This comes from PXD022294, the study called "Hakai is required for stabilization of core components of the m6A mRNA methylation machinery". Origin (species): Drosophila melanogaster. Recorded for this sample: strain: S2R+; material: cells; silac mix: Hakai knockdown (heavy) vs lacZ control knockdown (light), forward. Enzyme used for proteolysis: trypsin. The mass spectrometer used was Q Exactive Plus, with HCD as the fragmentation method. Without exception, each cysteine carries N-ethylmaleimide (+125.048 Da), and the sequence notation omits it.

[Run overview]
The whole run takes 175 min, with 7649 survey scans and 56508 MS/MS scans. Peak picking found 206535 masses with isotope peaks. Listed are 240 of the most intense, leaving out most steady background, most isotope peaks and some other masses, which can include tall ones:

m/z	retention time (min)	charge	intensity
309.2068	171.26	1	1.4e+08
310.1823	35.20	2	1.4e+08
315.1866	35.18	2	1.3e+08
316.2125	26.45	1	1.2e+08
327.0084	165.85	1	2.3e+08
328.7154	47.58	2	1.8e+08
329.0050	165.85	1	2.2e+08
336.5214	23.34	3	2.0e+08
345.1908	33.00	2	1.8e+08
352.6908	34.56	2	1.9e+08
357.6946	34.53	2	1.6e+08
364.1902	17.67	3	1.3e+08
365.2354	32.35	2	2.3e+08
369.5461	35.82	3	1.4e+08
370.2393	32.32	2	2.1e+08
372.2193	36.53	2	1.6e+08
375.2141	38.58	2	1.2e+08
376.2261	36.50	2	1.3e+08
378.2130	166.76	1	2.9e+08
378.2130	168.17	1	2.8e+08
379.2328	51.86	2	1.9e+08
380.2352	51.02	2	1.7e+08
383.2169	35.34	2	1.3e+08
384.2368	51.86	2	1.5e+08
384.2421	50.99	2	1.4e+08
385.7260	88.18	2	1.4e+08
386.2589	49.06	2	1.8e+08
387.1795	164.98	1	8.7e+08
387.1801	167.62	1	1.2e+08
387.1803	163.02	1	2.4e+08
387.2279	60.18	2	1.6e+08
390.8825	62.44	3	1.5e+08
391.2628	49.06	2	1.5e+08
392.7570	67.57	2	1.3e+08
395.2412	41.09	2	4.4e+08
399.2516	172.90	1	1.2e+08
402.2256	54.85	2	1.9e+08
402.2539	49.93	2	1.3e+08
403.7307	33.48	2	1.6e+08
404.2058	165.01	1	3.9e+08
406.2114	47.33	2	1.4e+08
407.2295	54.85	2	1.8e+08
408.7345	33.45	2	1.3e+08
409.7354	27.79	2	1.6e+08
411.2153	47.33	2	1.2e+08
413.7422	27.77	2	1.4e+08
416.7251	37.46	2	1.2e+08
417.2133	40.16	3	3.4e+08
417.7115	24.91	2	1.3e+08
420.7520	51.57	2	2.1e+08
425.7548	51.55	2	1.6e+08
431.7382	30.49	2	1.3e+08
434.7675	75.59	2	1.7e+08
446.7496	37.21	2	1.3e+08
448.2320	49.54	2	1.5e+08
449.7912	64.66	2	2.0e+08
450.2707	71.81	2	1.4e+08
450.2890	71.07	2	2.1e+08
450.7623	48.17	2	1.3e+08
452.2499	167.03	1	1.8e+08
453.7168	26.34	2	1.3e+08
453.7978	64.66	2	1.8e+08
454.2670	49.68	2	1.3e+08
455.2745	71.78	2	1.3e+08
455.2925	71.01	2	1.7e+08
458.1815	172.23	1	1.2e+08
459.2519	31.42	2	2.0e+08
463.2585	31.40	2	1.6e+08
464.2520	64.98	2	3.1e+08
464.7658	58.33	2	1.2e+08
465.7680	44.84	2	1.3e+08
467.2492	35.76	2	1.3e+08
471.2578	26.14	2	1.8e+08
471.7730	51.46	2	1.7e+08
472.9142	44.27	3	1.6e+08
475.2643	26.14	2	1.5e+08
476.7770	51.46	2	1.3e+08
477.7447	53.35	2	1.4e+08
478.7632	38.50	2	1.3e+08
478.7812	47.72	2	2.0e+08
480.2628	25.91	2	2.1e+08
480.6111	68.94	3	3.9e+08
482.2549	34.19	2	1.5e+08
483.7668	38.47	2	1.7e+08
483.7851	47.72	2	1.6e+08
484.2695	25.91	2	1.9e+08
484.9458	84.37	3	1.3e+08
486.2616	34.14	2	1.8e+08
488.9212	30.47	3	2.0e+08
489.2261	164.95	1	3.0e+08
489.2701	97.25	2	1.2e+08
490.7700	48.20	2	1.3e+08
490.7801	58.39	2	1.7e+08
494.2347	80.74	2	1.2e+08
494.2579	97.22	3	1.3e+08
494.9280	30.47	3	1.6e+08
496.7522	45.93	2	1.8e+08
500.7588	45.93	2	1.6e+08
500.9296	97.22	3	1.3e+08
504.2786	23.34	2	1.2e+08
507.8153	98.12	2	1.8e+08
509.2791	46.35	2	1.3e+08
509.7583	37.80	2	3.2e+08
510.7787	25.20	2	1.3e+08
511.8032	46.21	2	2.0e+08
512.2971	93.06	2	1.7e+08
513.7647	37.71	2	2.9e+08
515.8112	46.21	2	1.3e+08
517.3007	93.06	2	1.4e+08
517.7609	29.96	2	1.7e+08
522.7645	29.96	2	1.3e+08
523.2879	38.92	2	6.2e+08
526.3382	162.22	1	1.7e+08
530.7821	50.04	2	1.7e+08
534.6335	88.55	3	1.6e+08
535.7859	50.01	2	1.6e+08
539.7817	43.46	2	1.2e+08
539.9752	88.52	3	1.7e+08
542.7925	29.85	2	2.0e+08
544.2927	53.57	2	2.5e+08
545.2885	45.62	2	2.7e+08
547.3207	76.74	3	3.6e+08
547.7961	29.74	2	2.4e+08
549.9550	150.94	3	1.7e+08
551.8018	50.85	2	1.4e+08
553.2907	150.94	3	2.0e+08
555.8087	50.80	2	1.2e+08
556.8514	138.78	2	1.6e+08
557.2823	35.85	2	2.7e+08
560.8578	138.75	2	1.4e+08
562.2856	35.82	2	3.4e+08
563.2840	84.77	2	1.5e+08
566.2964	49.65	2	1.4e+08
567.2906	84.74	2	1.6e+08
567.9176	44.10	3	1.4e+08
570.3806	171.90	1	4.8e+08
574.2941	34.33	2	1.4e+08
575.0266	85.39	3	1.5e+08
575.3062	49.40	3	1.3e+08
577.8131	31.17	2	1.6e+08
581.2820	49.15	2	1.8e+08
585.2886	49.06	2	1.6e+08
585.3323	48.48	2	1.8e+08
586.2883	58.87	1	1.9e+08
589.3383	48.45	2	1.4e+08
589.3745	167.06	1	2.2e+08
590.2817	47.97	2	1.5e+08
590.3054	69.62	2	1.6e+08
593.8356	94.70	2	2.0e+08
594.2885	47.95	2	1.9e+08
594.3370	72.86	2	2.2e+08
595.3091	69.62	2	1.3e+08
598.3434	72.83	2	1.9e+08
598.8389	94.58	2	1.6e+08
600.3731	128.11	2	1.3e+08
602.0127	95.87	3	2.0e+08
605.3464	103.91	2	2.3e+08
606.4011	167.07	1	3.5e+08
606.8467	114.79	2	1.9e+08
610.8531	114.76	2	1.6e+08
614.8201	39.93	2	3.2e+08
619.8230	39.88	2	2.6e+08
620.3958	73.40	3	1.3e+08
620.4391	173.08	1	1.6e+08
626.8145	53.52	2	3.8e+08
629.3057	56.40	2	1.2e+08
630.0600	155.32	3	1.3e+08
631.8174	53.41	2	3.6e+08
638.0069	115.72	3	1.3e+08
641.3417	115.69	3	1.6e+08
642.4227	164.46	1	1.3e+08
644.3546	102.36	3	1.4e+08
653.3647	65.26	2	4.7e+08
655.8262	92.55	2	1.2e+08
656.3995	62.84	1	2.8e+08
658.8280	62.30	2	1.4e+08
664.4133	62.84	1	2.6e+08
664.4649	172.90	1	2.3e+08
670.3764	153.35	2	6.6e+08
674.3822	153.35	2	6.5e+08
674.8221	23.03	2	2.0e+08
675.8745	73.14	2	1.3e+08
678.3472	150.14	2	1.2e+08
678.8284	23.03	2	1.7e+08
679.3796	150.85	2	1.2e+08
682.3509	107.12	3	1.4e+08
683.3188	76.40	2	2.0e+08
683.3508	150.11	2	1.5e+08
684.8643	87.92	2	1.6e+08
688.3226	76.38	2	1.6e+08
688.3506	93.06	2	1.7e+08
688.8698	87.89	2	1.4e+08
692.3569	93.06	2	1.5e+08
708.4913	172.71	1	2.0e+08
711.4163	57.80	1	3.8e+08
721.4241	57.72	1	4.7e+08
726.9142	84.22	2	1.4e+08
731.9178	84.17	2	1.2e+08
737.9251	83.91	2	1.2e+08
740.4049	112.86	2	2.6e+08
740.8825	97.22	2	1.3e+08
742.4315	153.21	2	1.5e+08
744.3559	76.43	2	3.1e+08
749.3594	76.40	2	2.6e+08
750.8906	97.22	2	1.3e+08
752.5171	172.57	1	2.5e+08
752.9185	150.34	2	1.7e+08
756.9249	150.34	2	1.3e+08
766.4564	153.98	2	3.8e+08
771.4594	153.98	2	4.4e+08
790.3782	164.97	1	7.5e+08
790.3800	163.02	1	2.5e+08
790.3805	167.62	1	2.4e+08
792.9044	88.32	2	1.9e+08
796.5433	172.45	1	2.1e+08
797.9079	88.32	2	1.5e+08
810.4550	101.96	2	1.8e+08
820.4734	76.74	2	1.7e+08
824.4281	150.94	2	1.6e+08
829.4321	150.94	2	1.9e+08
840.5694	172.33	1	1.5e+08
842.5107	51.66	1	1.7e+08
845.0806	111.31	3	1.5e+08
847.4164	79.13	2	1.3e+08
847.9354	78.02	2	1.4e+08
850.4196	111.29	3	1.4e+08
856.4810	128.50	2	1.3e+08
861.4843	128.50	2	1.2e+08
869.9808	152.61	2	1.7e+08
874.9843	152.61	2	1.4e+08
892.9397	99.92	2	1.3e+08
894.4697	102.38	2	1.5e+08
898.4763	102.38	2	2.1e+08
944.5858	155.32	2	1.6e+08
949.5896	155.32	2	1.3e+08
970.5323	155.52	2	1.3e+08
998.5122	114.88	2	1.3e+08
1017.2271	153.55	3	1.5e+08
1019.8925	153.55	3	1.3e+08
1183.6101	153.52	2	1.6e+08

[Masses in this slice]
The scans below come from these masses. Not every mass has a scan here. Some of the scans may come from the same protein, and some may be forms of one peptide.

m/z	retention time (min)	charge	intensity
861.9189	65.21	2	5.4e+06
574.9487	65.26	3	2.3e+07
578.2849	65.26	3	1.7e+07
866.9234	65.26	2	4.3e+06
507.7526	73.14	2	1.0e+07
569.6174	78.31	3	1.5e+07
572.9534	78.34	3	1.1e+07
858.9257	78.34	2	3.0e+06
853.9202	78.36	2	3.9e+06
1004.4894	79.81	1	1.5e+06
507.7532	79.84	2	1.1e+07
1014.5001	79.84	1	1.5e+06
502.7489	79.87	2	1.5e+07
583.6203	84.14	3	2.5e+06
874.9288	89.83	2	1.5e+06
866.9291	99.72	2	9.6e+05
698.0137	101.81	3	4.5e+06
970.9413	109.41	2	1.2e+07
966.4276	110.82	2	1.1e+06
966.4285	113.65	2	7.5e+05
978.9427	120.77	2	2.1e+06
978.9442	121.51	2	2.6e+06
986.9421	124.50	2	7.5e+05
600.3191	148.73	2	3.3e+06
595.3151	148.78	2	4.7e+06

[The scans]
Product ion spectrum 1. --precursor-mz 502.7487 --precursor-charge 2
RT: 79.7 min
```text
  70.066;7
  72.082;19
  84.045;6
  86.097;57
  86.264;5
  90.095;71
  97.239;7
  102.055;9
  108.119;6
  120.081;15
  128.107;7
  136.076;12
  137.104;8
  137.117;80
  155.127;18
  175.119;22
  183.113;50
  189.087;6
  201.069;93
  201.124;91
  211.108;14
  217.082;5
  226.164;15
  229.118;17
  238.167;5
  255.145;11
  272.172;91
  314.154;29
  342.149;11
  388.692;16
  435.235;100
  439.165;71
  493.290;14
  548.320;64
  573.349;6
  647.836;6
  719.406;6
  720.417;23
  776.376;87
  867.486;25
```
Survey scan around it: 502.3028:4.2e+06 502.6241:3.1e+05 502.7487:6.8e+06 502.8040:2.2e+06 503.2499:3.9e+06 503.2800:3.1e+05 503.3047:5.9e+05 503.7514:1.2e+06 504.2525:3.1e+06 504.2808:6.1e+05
Top candidate: EVCLYPR
Conf.: very high
Protein: Asparagine--tRNA ligase, cytoplasmic (AsnRS, Q9V434)
Fragment matches:
175.119 y1 +R
272.172 y2 +P
435.235 y3 +Y
548.320 y4 +L
776.376 y5 +C
388.692 y5(2+)
229.118 b2 +EV
255.145 y2-NH3
211.108 b2-H2O
439.165 b3-H2O
102.055 a1
201.124 a2
314.154 int. CL-CO
342.149 int. CL
70.066 P immonium
72.082 V immonium
84.045 E-H2O immonium
86.097 L/I immonium
136.076 Y immonium

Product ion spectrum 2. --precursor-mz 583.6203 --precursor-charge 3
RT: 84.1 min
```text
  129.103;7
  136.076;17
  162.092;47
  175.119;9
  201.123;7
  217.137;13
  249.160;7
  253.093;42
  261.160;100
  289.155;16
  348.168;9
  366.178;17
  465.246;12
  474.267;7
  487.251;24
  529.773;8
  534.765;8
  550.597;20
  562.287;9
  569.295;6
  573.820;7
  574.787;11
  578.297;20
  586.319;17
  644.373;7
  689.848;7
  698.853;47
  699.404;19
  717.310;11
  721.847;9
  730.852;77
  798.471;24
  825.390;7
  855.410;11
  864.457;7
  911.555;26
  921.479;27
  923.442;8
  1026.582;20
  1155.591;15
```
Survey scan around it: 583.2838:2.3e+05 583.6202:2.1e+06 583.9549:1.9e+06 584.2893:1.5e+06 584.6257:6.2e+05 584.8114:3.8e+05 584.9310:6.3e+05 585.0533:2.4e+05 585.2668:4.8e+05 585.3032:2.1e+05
Top candidate: (+26.02)-VYGTM(+15.99)PHGGYGLGLER
Conf.: very low
Protein: Asparagine--tRNA ligase, cytoplasmic (AsnRS, Q9V434), if the peptide is right
Fragment matches:
175.119 y1 +R
474.267 y4 +GLE
644.373 y6 +GL
864.457 y8 +GY
921.479 y9 +G
529.773 y10(2+) +H
1155.591 y11 +P
578.297 y11(2+)
730.852 y14(2+) +GTM(+15.99)
289.155 b2 +(+26.02)-VY
569.295 y11-H2O(2+)
698.853 y14-CH4SO(2+)
721.847 y14-H2O(2+)
261.160 a2
562.287 parent-CH4SO(3+)
136.076 Y immonium

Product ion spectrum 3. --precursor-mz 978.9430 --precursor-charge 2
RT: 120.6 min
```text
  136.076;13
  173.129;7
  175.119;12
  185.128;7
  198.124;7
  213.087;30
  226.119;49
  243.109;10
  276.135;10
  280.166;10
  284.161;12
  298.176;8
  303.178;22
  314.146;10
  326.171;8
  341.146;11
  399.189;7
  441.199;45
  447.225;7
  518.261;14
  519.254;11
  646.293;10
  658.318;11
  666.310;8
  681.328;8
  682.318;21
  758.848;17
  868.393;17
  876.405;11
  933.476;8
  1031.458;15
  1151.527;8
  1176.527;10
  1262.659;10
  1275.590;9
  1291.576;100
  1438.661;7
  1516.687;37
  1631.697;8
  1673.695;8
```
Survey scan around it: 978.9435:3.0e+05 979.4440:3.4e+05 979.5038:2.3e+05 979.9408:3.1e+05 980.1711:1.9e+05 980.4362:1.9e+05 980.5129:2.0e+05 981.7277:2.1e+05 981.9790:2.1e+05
Top candidate: (+26.02)-EGIDPQPYYWYTDQR
Conf.: high
Protein: Asparagine--tRNA ligase, cytoplasmic (AsnRS, Q9V434)
Fragment matches:
175.119 y1 +R
303.178 y2 +Q
519.254 y4 +TD
682.318 y5 +Y
868.393 y6 +W
1031.458 y7 +Y
1291.576 y9 +PY
646.293 y9(2+)
1516.687 y11 +PQ
758.848 y11(2+)
213.087 b2 +(+26.02)-EG
326.171 b3 +I
441.199 b4 +D
666.310 b6 +PQ
298.176 a3
198.124 int. PQ-CO
226.119 int. PQ
341.146 int. DPQ
136.076 Y immonium

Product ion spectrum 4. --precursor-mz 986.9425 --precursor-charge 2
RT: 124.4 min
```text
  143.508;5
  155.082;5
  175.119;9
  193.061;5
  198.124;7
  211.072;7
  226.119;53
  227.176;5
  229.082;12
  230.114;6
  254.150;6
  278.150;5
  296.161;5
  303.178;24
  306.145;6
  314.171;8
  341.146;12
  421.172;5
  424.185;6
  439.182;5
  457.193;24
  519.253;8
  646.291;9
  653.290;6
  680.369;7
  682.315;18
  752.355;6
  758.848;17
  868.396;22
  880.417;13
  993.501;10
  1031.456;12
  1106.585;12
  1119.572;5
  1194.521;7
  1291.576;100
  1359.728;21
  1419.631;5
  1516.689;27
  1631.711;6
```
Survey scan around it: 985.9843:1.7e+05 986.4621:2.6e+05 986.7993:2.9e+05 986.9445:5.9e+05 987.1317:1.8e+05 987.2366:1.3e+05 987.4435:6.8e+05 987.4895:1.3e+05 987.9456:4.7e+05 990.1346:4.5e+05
Relative to scan 3, this peptide measures about 16.00 Da heavier. The peaks in common include scan 3's y1, y2, y4, y6, y7, y9(2+), y11 and y11(2+). Shifted by that mass: that scan's b2 to 229.082, b4 to 457.193.
Top candidate: (+42.01)-EGIDPQPYYWYTDQR
Conf.: moderate
Protein: Asparagine--tRNA ligase, cytoplasmic (AsnRS, Q9V434), if the peptide is right
Fragment matches:
175.119 y1 +R
303.178 y2 +Q
519.253 y4 +TD
868.396 y6 +WY
1031.456 y7 +Y
1194.521 y8 +Y
646.291 y9(2+) +P
1419.631 y10 +Q
1516.689 y11 +P
758.848 y11(2+)
1631.711 y12 +D
229.082 b2 +(+42.01)-EG
457.193 b4 +ID
1291.576 b10
211.072 b2-H2O
439.182 b4-H2O
314.171 a3
198.124 int. PQ-CO
226.119 int. PQ
341.146 int. DPQ
424.185 int. PYY

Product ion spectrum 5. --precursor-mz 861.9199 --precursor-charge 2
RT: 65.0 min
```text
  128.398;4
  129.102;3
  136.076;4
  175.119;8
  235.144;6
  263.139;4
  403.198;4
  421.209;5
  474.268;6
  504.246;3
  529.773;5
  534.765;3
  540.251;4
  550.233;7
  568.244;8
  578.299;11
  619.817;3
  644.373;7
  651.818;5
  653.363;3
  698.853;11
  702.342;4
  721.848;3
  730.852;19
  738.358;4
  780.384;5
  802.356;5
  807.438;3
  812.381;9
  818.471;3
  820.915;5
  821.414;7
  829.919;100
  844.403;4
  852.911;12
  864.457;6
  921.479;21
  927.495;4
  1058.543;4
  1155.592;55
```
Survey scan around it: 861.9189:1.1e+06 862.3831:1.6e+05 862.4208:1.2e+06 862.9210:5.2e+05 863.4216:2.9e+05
Top candidate: VYGTM(+15.99)PHGGYGLGLER
Conf.: very high
Protein: Asparagine--tRNA ligase, cytoplasmic (AsnRS, Q9V434)
Fragment matches:
175.119 y1 +R
474.268 y4 +GLE
644.373 y6 +GL
807.438 y7 +Y
864.457 y8 +G
921.479 y9 +G
1058.543 y10 +H
529.773 y10(2+)
1155.592 y11 +P
578.299 y11(2+)
651.818 y12(2+) +M(+15.99)
702.342 y13(2+) +T
730.852 y14(2+) +G
812.381 y15(2+) +Y
263.139 b2 +VY
421.209 b4 +GT
568.244 b5 +M(+15.99)
802.356 b7 +PH
619.817 y12-CH4SO(2+)
698.853 y14-CH4SO(2+)
721.848 y14-H2O(2+)
780.384 y15-CH4SO(2+)
403.198 b4-H2O
504.246 b5-CH4SO
550.233 b5-H2O
738.358 b7-CH4SO
235.144 a2
540.251 a5
829.919 parent-CH4SO(2+)
852.911 parent-H2O(2+)
136.076 Y immonium

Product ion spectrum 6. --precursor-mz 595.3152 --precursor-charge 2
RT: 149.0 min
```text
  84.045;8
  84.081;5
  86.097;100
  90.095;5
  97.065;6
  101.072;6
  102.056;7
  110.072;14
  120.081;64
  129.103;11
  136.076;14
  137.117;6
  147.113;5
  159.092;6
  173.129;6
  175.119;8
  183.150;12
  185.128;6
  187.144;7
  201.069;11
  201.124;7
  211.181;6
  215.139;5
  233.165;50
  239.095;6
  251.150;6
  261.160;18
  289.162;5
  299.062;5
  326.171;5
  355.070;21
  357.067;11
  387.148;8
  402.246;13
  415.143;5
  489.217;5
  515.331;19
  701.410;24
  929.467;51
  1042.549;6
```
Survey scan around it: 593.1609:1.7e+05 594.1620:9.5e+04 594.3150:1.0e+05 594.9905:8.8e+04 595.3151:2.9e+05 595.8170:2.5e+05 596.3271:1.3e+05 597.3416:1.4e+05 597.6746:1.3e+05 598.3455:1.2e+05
Top candidate: FLCWLLNR
Conf.: very high
Protein: Asparagine--tRNA ligase, cytoplasmic (AsnRS, Q9V434)
Fragment matches:
175.119 y1 +R
289.162 y2 +N
402.246 y3 +L
515.331 y4 +L
701.410 y5 +W
929.467 y6 +C
1042.549 y7 +L
261.160 b2 +FL
489.217 b3 +C
233.165 a2
387.148 int. CW-CO
415.143 int. CW
86.097 L/I immonium
120.081 F immonium
159.092 W immonium

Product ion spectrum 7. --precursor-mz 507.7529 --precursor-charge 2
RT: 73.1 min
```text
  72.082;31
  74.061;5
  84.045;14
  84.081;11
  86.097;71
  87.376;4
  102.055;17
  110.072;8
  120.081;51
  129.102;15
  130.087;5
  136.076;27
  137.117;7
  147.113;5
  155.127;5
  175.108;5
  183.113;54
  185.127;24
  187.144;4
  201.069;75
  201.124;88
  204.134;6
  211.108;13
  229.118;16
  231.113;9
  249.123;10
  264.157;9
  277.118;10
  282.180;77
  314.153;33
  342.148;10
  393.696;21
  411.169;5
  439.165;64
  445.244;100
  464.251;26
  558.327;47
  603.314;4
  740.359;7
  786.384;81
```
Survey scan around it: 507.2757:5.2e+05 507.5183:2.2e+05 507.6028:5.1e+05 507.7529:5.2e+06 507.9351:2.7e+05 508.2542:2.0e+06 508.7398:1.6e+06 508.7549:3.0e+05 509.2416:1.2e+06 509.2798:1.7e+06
Relative to scan 1, the neutral mass is about 10.01 Da heavier. Recurring here: that scan's b2. Moved by the same mass: scan 1's y1 to 185.127, y2 to 282.180, y3 to 445.244, y4 to 558.327, y5 to 786.384.
Top candidate: EVCLYPR(+10.01)
Conf.: very high
Protein: Asparagine--tRNA ligase, cytoplasmic (AsnRS, Q9V434)
Fragment matches:
185.127 y1 +R(+10.01)
282.180 y2 +P
445.244 y3 +Y
558.327 y4 +L
786.384 y5 +C
393.696 y5(2+)
229.118 b2 +EV
211.108 b2-H2O
439.165 b3-H2O
102.055 a1
201.124 a2
314.153 int. CL-CO
342.148 int. CL
72.082 V immonium
84.045 E-H2O immonium
86.097 L/I immonium
136.076 Y immonium

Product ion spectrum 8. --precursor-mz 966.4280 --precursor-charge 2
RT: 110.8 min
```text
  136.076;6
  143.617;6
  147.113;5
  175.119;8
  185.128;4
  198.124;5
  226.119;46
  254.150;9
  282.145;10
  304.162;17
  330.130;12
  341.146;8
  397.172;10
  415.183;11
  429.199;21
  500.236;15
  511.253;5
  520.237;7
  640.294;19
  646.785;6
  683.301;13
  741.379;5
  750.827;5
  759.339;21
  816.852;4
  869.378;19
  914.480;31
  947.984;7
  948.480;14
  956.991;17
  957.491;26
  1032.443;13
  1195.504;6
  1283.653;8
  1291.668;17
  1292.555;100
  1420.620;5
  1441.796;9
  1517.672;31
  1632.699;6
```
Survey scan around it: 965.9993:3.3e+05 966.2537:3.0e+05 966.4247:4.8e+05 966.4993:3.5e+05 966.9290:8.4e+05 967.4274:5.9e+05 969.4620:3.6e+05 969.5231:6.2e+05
Top candidate: EGIDPQPYYWYTDQ(+0.98)R
Conf.: very high
Protein: Asparagine--tRNA ligase, cytoplasmic (AsnRS, Q9V434)
Fragment matches:
175.119 y1 +R
304.162 y2 +Q(+0.98)
520.237 y4 +TD
683.301 y5 +Y
869.378 y6 +W
1032.443 y7 +Y
1195.504 y8 +Y
1292.555 y9 +P
646.785 y9(2+)
1420.620 y10 +Q
1517.672 y11 +P
759.339 y11(2+)
1632.699 y12 +D
816.852 y12(2+)
415.183 b4
640.294 b6 +PQ
750.827 y11-NH3(2+)
282.145 b3-H2O
397.172 b4-H2O
198.124 int. PQ-CO
226.119 int. PQ
341.146 int. DPQ
136.076 Y immonium

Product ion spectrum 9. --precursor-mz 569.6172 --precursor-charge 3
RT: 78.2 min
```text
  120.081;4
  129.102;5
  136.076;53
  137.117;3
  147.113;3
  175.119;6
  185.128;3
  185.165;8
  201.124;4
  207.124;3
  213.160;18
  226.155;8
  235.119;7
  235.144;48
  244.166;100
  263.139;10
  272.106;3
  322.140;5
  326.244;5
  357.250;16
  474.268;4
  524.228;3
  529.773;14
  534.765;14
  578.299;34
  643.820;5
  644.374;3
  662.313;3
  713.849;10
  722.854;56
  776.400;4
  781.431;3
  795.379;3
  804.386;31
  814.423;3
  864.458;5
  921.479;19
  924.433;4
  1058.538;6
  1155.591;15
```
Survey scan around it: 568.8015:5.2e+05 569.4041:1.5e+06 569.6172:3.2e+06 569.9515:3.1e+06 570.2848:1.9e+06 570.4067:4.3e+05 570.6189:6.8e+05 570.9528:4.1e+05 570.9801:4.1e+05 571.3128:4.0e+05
Compared with scan 5, this peptide measures about 16.00 Da lighter. Recurring here: that scan's y4, y6, y8, y9, y10, y10(2+), y11 and y11(2+). Moved by the same mass, divided by the ion's charge: scan 5's y12(2+) to 643.820, y14(2+) to 722.854, y15(2+) to 804.386.
Top candidate: VYGTMPHGGYGLGLER
Conf.: very high
Protein: Asparagine--tRNA ligase, cytoplasmic (AsnRS, Q9V434)
Fragment matches:
175.119 y1 +R
474.268 y4 +GLE
644.374 y6 +GL
864.458 y8 +GY
921.479 y9 +G
1058.538 y10 +H
529.773 y10(2+)
1155.591 y11 +P
578.299 y11(2+)
643.820 y12(2+) +M
722.854 y14(2+) +GT
804.386 y15(2+) +Y
263.139 b2 +VY
713.849 y14-H2O(2+)
795.379 y15-H2O(2+)
235.144 a2
207.124 int. PH-CO
235.119 int. PH
322.140 int. YGT
136.076 Y immonium

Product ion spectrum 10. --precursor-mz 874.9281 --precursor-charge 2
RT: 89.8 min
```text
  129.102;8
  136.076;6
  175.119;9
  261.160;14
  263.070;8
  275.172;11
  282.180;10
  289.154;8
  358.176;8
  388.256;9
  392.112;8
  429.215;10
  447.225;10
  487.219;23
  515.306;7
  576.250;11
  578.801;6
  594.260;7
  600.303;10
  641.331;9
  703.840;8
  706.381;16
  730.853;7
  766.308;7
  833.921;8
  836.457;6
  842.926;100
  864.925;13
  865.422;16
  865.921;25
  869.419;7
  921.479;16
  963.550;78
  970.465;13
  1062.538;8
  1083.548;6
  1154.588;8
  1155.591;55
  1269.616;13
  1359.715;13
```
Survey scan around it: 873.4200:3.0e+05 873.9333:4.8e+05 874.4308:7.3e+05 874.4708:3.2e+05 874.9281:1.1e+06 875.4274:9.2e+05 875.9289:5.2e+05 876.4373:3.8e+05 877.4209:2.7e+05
Top candidate: (+26.02)-VYGTM(+15.99)PHGGYGLGLER
Conf.: very low
Protein: Asparagine--tRNA ligase, cytoplasmic (AsnRS, Q9V434), if the peptide is right
Fragment matches:
175.119 y1 +R
921.479 y9
1155.591 y11 +PH
730.853 y14(2+) +GTM(+15.99)
289.154 b2 +(+26.02)-VY
447.225 b4 +GT
594.260 b5 +M(+15.99)
429.215 b4-H2O
576.250 b5-H2O
261.160 a2
842.926 parent-CH4SO(2+)
865.921 parent-H2O(2+)
136.076 Y immonium

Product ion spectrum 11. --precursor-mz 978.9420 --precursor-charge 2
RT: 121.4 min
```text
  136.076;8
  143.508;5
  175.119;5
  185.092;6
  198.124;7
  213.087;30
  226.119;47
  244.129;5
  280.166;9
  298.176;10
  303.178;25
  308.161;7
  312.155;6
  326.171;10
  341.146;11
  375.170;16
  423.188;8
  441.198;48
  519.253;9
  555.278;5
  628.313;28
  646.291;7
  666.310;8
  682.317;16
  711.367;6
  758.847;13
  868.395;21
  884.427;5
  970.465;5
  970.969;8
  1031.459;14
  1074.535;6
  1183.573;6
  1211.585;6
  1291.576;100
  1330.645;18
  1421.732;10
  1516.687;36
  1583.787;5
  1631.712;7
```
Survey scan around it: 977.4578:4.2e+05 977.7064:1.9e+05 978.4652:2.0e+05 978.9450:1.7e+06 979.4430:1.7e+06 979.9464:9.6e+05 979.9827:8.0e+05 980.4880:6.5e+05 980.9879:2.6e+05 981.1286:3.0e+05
Same precursor as scan 3. The peaks in common include that scan's y4, y5, y6, y7, y9, y9(2+), y11 and y11(2+).
Top candidate: (+26.02)-EGIDPQPYYWYTDQR
Conf.: high
Protein: Asparagine--tRNA ligase, cytoplasmic (AsnRS, Q9V434)
Fragment matches:
175.119 y1 +R
303.178 y2 +Q
519.253 y4 +TD
682.317 y5 +Y
868.395 y6 +W
1031.459 y7 +Y
1291.576 y9 +PY
646.291 y9(2+)
1516.687 y11 +PQ
758.847 y11(2+)
1631.712 y12 +D
213.087 b2 +(+26.02)-EG
326.171 b3 +I
441.198 b4 +D
666.310 b6 +PQ
308.161 b3-H2O
423.188 b4-H2O
185.092 a2
298.176 a3
198.124 int. PQ-CO
226.119 int. PQ
341.146 int. DPQ
136.076 Y immonium

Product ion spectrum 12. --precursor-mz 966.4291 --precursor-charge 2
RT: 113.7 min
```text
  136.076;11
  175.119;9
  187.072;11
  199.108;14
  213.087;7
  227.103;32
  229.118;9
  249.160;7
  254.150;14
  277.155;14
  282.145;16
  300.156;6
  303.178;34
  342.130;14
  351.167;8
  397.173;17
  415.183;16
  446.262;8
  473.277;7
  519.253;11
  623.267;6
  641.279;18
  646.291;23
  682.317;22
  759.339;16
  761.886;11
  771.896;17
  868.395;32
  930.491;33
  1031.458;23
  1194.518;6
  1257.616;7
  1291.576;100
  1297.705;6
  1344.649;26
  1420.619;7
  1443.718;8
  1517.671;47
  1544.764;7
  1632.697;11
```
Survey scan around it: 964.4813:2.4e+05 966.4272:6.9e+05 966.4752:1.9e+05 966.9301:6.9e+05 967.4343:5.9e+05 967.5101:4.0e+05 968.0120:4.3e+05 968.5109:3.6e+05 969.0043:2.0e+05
The same precursor as scan 8, but 3 min later. A modification may sit on another residue here, which would move the fragments between the two sites. Shared peaks include scan 8's b4, y1, y10, y11, y11(2+) and y12.
Top candidate: EGIDPQ(+0.98)PYYWYTDQR
Conf.: very high
Protein: Asparagine--tRNA ligase, cytoplasmic (AsnRS, Q9V434)
Fragment matches:
175.119 y1 +R
303.178 y2 +Q
519.253 y4 +TD
682.317 y5 +Y
868.395 y6 +W
1031.458 y7 +Y
1194.518 y8 +Y
1291.576 y9 +P
646.291 y9(2+)
1420.619 y10 +Q(+0.98)
1517.671 y11 +P
759.339 y11(2+)
1632.697 y12 +D
187.072 b2 +EG
300.156 b3 +I
415.183 b4 +D
641.279 b6 +PQ(+0.98)
282.145 b3-H2O
397.173 b4-H2O
623.267 b6-H2O
199.108 int. PQ(+0.98)-CO
213.087 int. DP
227.103 int. PQ(+0.98)
229.118 int. ID
342.130 int. DPQ(+0.98)
136.076 Y immonium

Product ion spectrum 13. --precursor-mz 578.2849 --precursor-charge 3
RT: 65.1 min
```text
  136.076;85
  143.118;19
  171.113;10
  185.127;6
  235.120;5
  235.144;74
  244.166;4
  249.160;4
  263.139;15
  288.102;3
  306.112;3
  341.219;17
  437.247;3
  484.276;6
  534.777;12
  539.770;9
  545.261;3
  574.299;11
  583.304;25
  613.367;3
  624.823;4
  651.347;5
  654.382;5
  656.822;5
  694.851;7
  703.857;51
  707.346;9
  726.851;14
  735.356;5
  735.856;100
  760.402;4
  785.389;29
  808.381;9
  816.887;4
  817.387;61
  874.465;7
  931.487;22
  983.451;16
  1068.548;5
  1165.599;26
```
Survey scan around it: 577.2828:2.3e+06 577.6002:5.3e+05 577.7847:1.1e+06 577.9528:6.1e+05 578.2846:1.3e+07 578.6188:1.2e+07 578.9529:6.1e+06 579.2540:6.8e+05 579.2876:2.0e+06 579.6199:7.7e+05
Compared with scan 5, this peptide measures about 10.01 Da heavier. The peaks in common include that scan's b2. Shifted by that mass: that scan's y1 to 185.127, y4 to 484.276, y6 to 654.382, y8 to 874.465, y9 to 931.487.
Top candidate: VYGTM(+15.99)PHGGYGLGLER(+10.01)
Conf.: very high
Protein: Asparagine--tRNA ligase, cytoplasmic (AsnRS, Q9V434)
Fragment matches:
185.127 y1 +R(+10.01)
484.276 y4 +GLE
654.382 y6 +GL
874.465 y8 +GY
931.487 y9 +G
1068.548 y10 +H
534.777 y10(2+)
1165.599 y11 +P
583.304 y11(2+)
656.822 y12(2+) +M(+15.99)
707.346 y13(2+) +T
735.856 y14(2+) +G
817.387 y15(2+) +Y
545.261 y15(3+)
263.139 b2 +VY
574.299 y11-H2O(2+)
624.823 y12-CH4SO(2+)
703.857 y14-CH4SO(2+)
726.851 y14-H2O(2+)
785.389 y15-CH4SO(2+)
808.381 y15-H2O(2+)
235.144 a2
143.118 int. GL-CO
171.113 int. GL
235.120 int. PH
288.102 int. GTM(+15.99)-H2O
306.112 int. GTM(+15.99)
341.219 int. GLGL
136.076 Y immonium

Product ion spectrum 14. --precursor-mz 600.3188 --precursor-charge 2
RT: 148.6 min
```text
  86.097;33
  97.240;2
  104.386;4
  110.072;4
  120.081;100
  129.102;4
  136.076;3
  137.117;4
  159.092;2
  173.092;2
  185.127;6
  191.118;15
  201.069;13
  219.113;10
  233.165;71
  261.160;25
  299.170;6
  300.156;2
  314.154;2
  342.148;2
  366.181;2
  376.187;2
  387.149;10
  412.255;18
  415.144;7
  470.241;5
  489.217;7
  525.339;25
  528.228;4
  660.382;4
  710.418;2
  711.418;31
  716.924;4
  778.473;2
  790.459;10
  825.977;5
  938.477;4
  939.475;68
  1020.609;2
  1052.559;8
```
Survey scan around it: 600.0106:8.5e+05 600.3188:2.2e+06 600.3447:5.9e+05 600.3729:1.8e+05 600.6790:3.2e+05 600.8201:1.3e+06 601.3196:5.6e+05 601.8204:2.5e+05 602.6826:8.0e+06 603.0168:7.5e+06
Against scan 6, the neutral mass is about 10.01 Da heavier. Recurring here: scan 6's b2 and b3. Moved by the same mass: scan 6's y1 to 185.127, y2 to 299.170, y3 to 412.255, y4 to 525.339, y5 to 711.418.
Top candidate: FLCWLLNR(+10.01)
Conf.: very high
Protein: Asparagine--tRNA ligase, cytoplasmic (AsnRS, Q9V434)
Fragment matches:
185.127 y1 +R(+10.01)
299.170 y2 +N
412.255 y3 +L
525.339 y4 +L
711.418 y5 +W
939.475 y6 +C
470.241 y6(2+)
1052.559 y7 +L
261.160 b2 +FL
489.217 b3 +C
233.165 a2
314.154 int. LC-CO
342.148 int. LC
387.149 int. CW-CO
415.144 int. CW
528.228 int. LCW
86.097 L/I immonium
120.081 F immonium
159.092 W immonium

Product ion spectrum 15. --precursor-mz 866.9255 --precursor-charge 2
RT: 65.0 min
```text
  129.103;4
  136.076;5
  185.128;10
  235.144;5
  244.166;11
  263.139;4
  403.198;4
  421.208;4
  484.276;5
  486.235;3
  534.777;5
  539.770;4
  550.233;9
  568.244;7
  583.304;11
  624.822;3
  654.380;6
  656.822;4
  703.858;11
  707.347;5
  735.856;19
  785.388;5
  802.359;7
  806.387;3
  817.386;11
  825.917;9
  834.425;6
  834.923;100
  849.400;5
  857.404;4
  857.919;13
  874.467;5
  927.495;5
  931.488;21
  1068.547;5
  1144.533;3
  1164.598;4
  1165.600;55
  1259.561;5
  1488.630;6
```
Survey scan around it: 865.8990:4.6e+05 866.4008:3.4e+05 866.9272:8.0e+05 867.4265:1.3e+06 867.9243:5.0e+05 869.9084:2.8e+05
The same neutral mass as scan 13, in a different charge state and at about the same time. The peaks in common include scan 13's y10, y10(2+), y11, y11(2+), y12(2+), y13(2+), y14(2+) and y15(2+).
Top candidate: VYGTM(+15.99)PHGGYGLGLER(+10.01)
Conf.: very high
Protein: Asparagine--tRNA ligase, cytoplasmic (AsnRS, Q9V434)
Fragment matches:
185.128 y1 +R(+10.01)
484.276 y4 +GLE
654.380 y6 +GL
874.467 y8 +GY
931.488 y9 +G
1068.547 y10 +H
534.777 y10(2+)
1165.600 y11 +P
583.304 y11(2+)
656.822 y12(2+) +M(+15.99)
707.347 y13(2+) +T
735.856 y14(2+) +G
817.386 y15(2+) +Y
263.139 b2 +VY
421.208 b4 +GT
568.244 b5 +M(+15.99)
802.359 b7 +PH
624.822 y12-CH4SO(2+)
703.858 y14-CH4SO(2+)
785.388 y15-CH4SO(2+)
403.198 b4-H2O
550.233 b5-H2O
235.144 a2
834.923 parent-CH4SO(2+)
857.919 parent-H2O(2+)
136.076 Y immonium

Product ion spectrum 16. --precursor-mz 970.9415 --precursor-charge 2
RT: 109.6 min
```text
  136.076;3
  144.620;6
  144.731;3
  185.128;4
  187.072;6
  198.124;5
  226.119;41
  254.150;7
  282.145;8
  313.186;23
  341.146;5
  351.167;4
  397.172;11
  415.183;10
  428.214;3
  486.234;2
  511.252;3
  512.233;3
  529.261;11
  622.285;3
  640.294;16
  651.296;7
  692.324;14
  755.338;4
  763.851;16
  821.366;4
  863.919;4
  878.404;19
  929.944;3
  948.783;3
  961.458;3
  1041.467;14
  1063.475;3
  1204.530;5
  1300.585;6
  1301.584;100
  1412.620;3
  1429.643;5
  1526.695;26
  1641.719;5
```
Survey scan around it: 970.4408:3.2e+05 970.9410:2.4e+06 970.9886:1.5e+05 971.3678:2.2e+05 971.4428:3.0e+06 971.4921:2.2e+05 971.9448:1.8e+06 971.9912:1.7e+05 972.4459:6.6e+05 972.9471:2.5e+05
Compared with scan 12, this peptide measures about 9.02 Da heavier. The peaks in common include scan 12's b2 and b4. Moved by the same mass, divided by the ion's charge: scan 12's y10 to 1429.643, y11 to 1526.695, y11(2+) to 763.851, y12 to 1641.719.
Top candidate: EGIDPQPYYWYTDQR(+10.01)
Conf.: very high
Protein: Asparagine--tRNA ligase, cytoplasmic (AsnRS, Q9V434)
Fragment matches:
185.128 y1 +R(+10.01)
313.186 y2 +Q
428.214 y3 +D
529.261 y4 +T
692.324 y5 +Y
878.404 y6 +W
1041.467 y7 +Y
1204.530 y8 +Y
1301.584 y9 +P
651.296 y9(2+)
1429.643 y10 +Q
1526.695 y11 +P
763.851 y11(2+)
1641.719 y12 +D
821.366 y12(2+)
187.072 b2 +EG
415.183 b4 +ID
512.233 b5 +P
640.294 b6 +Q
1063.475 b9 +PYY
1412.620 b11 +WY
511.252 y4-H2O
755.338 y11-NH3(2+)
282.145 b3-H2O
397.172 b4-H2O
622.285 b6-H2O
198.124 int. PQ-CO
226.119 int. PQ
341.146 int. DPQ
486.234 int. PQPY
136.076 Y immonium

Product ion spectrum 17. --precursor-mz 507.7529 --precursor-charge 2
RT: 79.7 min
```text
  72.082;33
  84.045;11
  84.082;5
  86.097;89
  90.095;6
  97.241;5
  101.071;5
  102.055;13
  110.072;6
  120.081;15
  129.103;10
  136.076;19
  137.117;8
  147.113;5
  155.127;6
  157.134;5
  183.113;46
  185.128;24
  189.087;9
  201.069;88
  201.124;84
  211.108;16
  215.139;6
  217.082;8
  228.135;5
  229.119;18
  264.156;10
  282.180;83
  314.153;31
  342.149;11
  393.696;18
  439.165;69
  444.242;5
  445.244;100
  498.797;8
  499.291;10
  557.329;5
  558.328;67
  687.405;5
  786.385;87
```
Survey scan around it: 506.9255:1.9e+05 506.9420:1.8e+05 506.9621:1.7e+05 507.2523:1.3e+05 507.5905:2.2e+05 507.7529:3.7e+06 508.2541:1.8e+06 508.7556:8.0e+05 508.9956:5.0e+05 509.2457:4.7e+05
Same precursor as scan 7, but 7 min later. The peaks in common include that scan's b2, y1, y2, y3, y4, y5 and y5(2+).
Top candidate: EVCLYPR(+10.01)
Conf.: very high
Protein: Asparagine--tRNA ligase, cytoplasmic (AsnRS, Q9V434)
Fragment matches:
185.128 y1 +R(+10.01)
282.180 y2 +P
445.244 y3 +Y
558.328 y4 +L
786.385 y5 +C
393.696 y5(2+)
229.119 b2 +EV
211.108 b2-H2O
439.165 b3-H2O
102.055 a1
201.124 a2
314.153 int. CL-CO
342.149 int. CL
72.082 V immonium
84.045 E-H2O immonium
86.097 L/I immonium
136.076 Y immonium

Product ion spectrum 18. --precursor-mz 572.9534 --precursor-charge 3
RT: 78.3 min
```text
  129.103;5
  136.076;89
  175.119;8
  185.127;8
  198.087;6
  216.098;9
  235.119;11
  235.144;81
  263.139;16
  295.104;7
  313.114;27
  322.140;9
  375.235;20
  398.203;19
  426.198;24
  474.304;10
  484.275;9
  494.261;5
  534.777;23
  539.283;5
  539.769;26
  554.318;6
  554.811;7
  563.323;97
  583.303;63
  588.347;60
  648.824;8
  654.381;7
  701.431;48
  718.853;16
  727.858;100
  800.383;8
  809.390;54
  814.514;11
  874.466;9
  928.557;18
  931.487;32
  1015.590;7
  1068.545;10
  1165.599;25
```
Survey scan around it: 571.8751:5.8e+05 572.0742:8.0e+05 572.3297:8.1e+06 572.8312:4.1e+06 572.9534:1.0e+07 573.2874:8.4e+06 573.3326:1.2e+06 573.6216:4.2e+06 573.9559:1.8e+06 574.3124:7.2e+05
Against scan 9, this peptide measures about 10.01 Da heavier. The peaks in common include scan 9's b2. Shifted by that mass: that scan's y1 to 185.127, y4 to 484.275, y6 to 654.381, y8 to 874.466, y9 to 931.487.
Top candidate: VYGTMPHGGYGLGLER(+10.01)
Conf.: very high
Protein: Asparagine--tRNA ligase, cytoplasmic (AsnRS, Q9V434)
Fragment matches:
185.127 y1 +R(+10.01)
484.275 y4 +GLE
654.381 y6 +GL
874.466 y8 +GY
931.487 y9 +G
1068.545 y10 +H
534.777 y10(2+)
1165.599 y11 +P
583.303 y11(2+)
648.824 y12(2+) +M
727.858 y14(2+) +GT
809.390 y15(2+) +Y
263.139 b2 +VY
718.853 y14-H2O(2+)
800.383 y15-H2O(2+)
235.144 a2
235.119 int. PH
322.140 int. YGT
136.076 Y immonium

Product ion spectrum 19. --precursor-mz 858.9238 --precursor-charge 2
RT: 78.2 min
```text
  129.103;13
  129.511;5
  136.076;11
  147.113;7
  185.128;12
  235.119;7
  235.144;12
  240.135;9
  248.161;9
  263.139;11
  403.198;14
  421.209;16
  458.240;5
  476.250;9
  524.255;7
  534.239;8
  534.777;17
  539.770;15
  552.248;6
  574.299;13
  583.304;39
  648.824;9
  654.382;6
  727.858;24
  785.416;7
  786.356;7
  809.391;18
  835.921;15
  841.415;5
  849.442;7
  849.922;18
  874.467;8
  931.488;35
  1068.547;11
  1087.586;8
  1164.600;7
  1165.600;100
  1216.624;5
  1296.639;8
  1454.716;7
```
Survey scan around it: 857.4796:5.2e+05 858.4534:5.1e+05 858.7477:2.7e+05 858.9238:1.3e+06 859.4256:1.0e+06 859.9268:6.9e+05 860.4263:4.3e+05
The same neutral mass as scan 18, at another charge and at about the same time. Recurring here: that scan's y9, y10, y10(2+), y11, y11(2+), y12(2+), y14(2+) and y15(2+).
Top candidate: VYGTMPHGGYGLGLER(+10.01)
Conf.: very high
Protein: Asparagine--tRNA ligase, cytoplasmic (AsnRS, Q9V434)
Fragment matches:
185.128 y1 +R(+10.01)
654.382 y6
874.467 y8 +GY
931.488 y9 +G
1068.547 y10 +H
534.777 y10(2+)
1165.600 y11 +P
583.304 y11(2+)
1296.639 y12 +M
648.824 y12(2+)
1454.716 y14 +GT
727.858 y14(2+)
809.391 y15(2+) +Y
263.139 b2 +VY
421.209 b4 +GT
552.248 b5 +M
786.356 b7 +PH
574.299 y11-H2O(2+)
403.198 b4-H2O
534.239 b5-H2O
235.144 a2
524.255 a5
849.922 parent-H2O(2+)
235.119 int. PH
136.076 Y immonium

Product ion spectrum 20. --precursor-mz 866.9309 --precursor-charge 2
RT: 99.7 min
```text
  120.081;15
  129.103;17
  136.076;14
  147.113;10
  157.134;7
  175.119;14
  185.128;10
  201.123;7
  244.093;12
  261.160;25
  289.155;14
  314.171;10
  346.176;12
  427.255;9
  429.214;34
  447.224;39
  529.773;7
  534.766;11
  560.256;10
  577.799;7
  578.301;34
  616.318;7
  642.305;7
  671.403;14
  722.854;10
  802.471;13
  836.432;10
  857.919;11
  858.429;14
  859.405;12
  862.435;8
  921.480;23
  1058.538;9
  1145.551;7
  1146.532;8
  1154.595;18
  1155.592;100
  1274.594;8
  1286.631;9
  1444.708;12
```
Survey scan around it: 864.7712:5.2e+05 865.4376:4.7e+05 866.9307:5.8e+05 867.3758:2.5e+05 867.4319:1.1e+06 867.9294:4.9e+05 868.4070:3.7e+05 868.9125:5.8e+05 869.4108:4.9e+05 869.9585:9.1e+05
Top candidate: (+26.02)-VYGTMPHGGYGLGLER
Conf.: very low
Protein: Asparagine--tRNA ligase, cytoplasmic (AsnRS, Q9V434), if the peptide is right
Fragment matches:
175.119 y1 +R
921.480 y9
1058.538 y10 +H
529.773 y10(2+)
1155.592 y11 +P
578.301 y11(2+)
1286.631 y12 +M
1444.708 y14 +GT
722.854 y14(2+)
289.155 b2 +(+26.02)-VY
346.176 b3 +G
447.224 b4 +T
429.214 b4-H2O
560.256 b5-H2O
261.160 a2
857.919 parent-H2O(2+)
136.076 Y immonium

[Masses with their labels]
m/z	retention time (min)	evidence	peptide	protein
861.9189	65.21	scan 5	VYGTM(+15.99)PHGGYGLGLER	AsnRS
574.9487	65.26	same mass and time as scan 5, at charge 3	VYGTM(+15.99)PHGGYGLGLER	AsnRS
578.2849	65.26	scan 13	VYGTM(+15.99)PHGGYGLGLER(+10.01)	AsnRS
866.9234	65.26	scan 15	VYGTM(+15.99)PHGGYGLGLER(+10.01)	AsnRS
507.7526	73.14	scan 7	EVCLYPR(+10.01)	AsnRS
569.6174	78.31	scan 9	VYGTMPHGGYGLGLER	AsnRS
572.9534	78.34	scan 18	VYGTMPHGGYGLGLER(+10.01)	AsnRS
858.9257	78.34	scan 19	VYGTMPHGGYGLGLER(+10.01)	AsnRS
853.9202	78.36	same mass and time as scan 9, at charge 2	VYGTMPHGGYGLGLER	AsnRS
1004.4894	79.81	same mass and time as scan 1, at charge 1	EVCLYPR	AsnRS
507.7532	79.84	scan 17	EVCLYPR(+10.01)	AsnRS
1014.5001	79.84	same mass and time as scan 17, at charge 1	EVCLYPR(+10.01)	AsnRS
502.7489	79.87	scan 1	EVCLYPR	AsnRS
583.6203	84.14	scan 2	(+26.02)-VYGTM(+15.99)PHGGYGLGLER (only a guess)	AsnRS, if the peptide is right
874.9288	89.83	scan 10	(+26.02)-VYGTM(+15.99)PHGGYGLGLER (only a guess)	AsnRS, if the peptide is right
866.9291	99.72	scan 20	(+26.02)-VYGTMPHGGYGLGLER (only a guess)	AsnRS, if the peptide is right
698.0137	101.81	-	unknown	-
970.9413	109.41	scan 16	EGIDPQPYYWYTDQR(+10.01)	AsnRS
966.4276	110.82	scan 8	EGIDPQPYYWYTDQ(+0.98)R	AsnRS
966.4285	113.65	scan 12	EGIDPQ(+0.98)PYYWYTDQR	AsnRS
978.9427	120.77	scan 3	(+26.02)-EGIDPQPYYWYTDQR	AsnRS
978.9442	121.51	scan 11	(+26.02)-EGIDPQPYYWYTDQR	AsnRS
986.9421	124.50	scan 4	(+42.01)-EGIDPQPYYWYTDQR (uncertain)	AsnRS, if the peptide is right
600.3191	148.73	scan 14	FLCWLLNR(+10.01)	AsnRS
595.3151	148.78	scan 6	FLCWLLNR	AsnRS

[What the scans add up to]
- Scans 1, 3, 5, 6, 7, 8, 9, 11, 12, 13, 14, 15, 16, 17, 18 and 19: 4 peptides of Asparagine--tRNA ligase, cytoplasmic (AsnRS, Q9V434). These scans cover residues 502-540 and 545-551 of its 558 residues. Scans 2, 4, 10 and 20 may belong here too.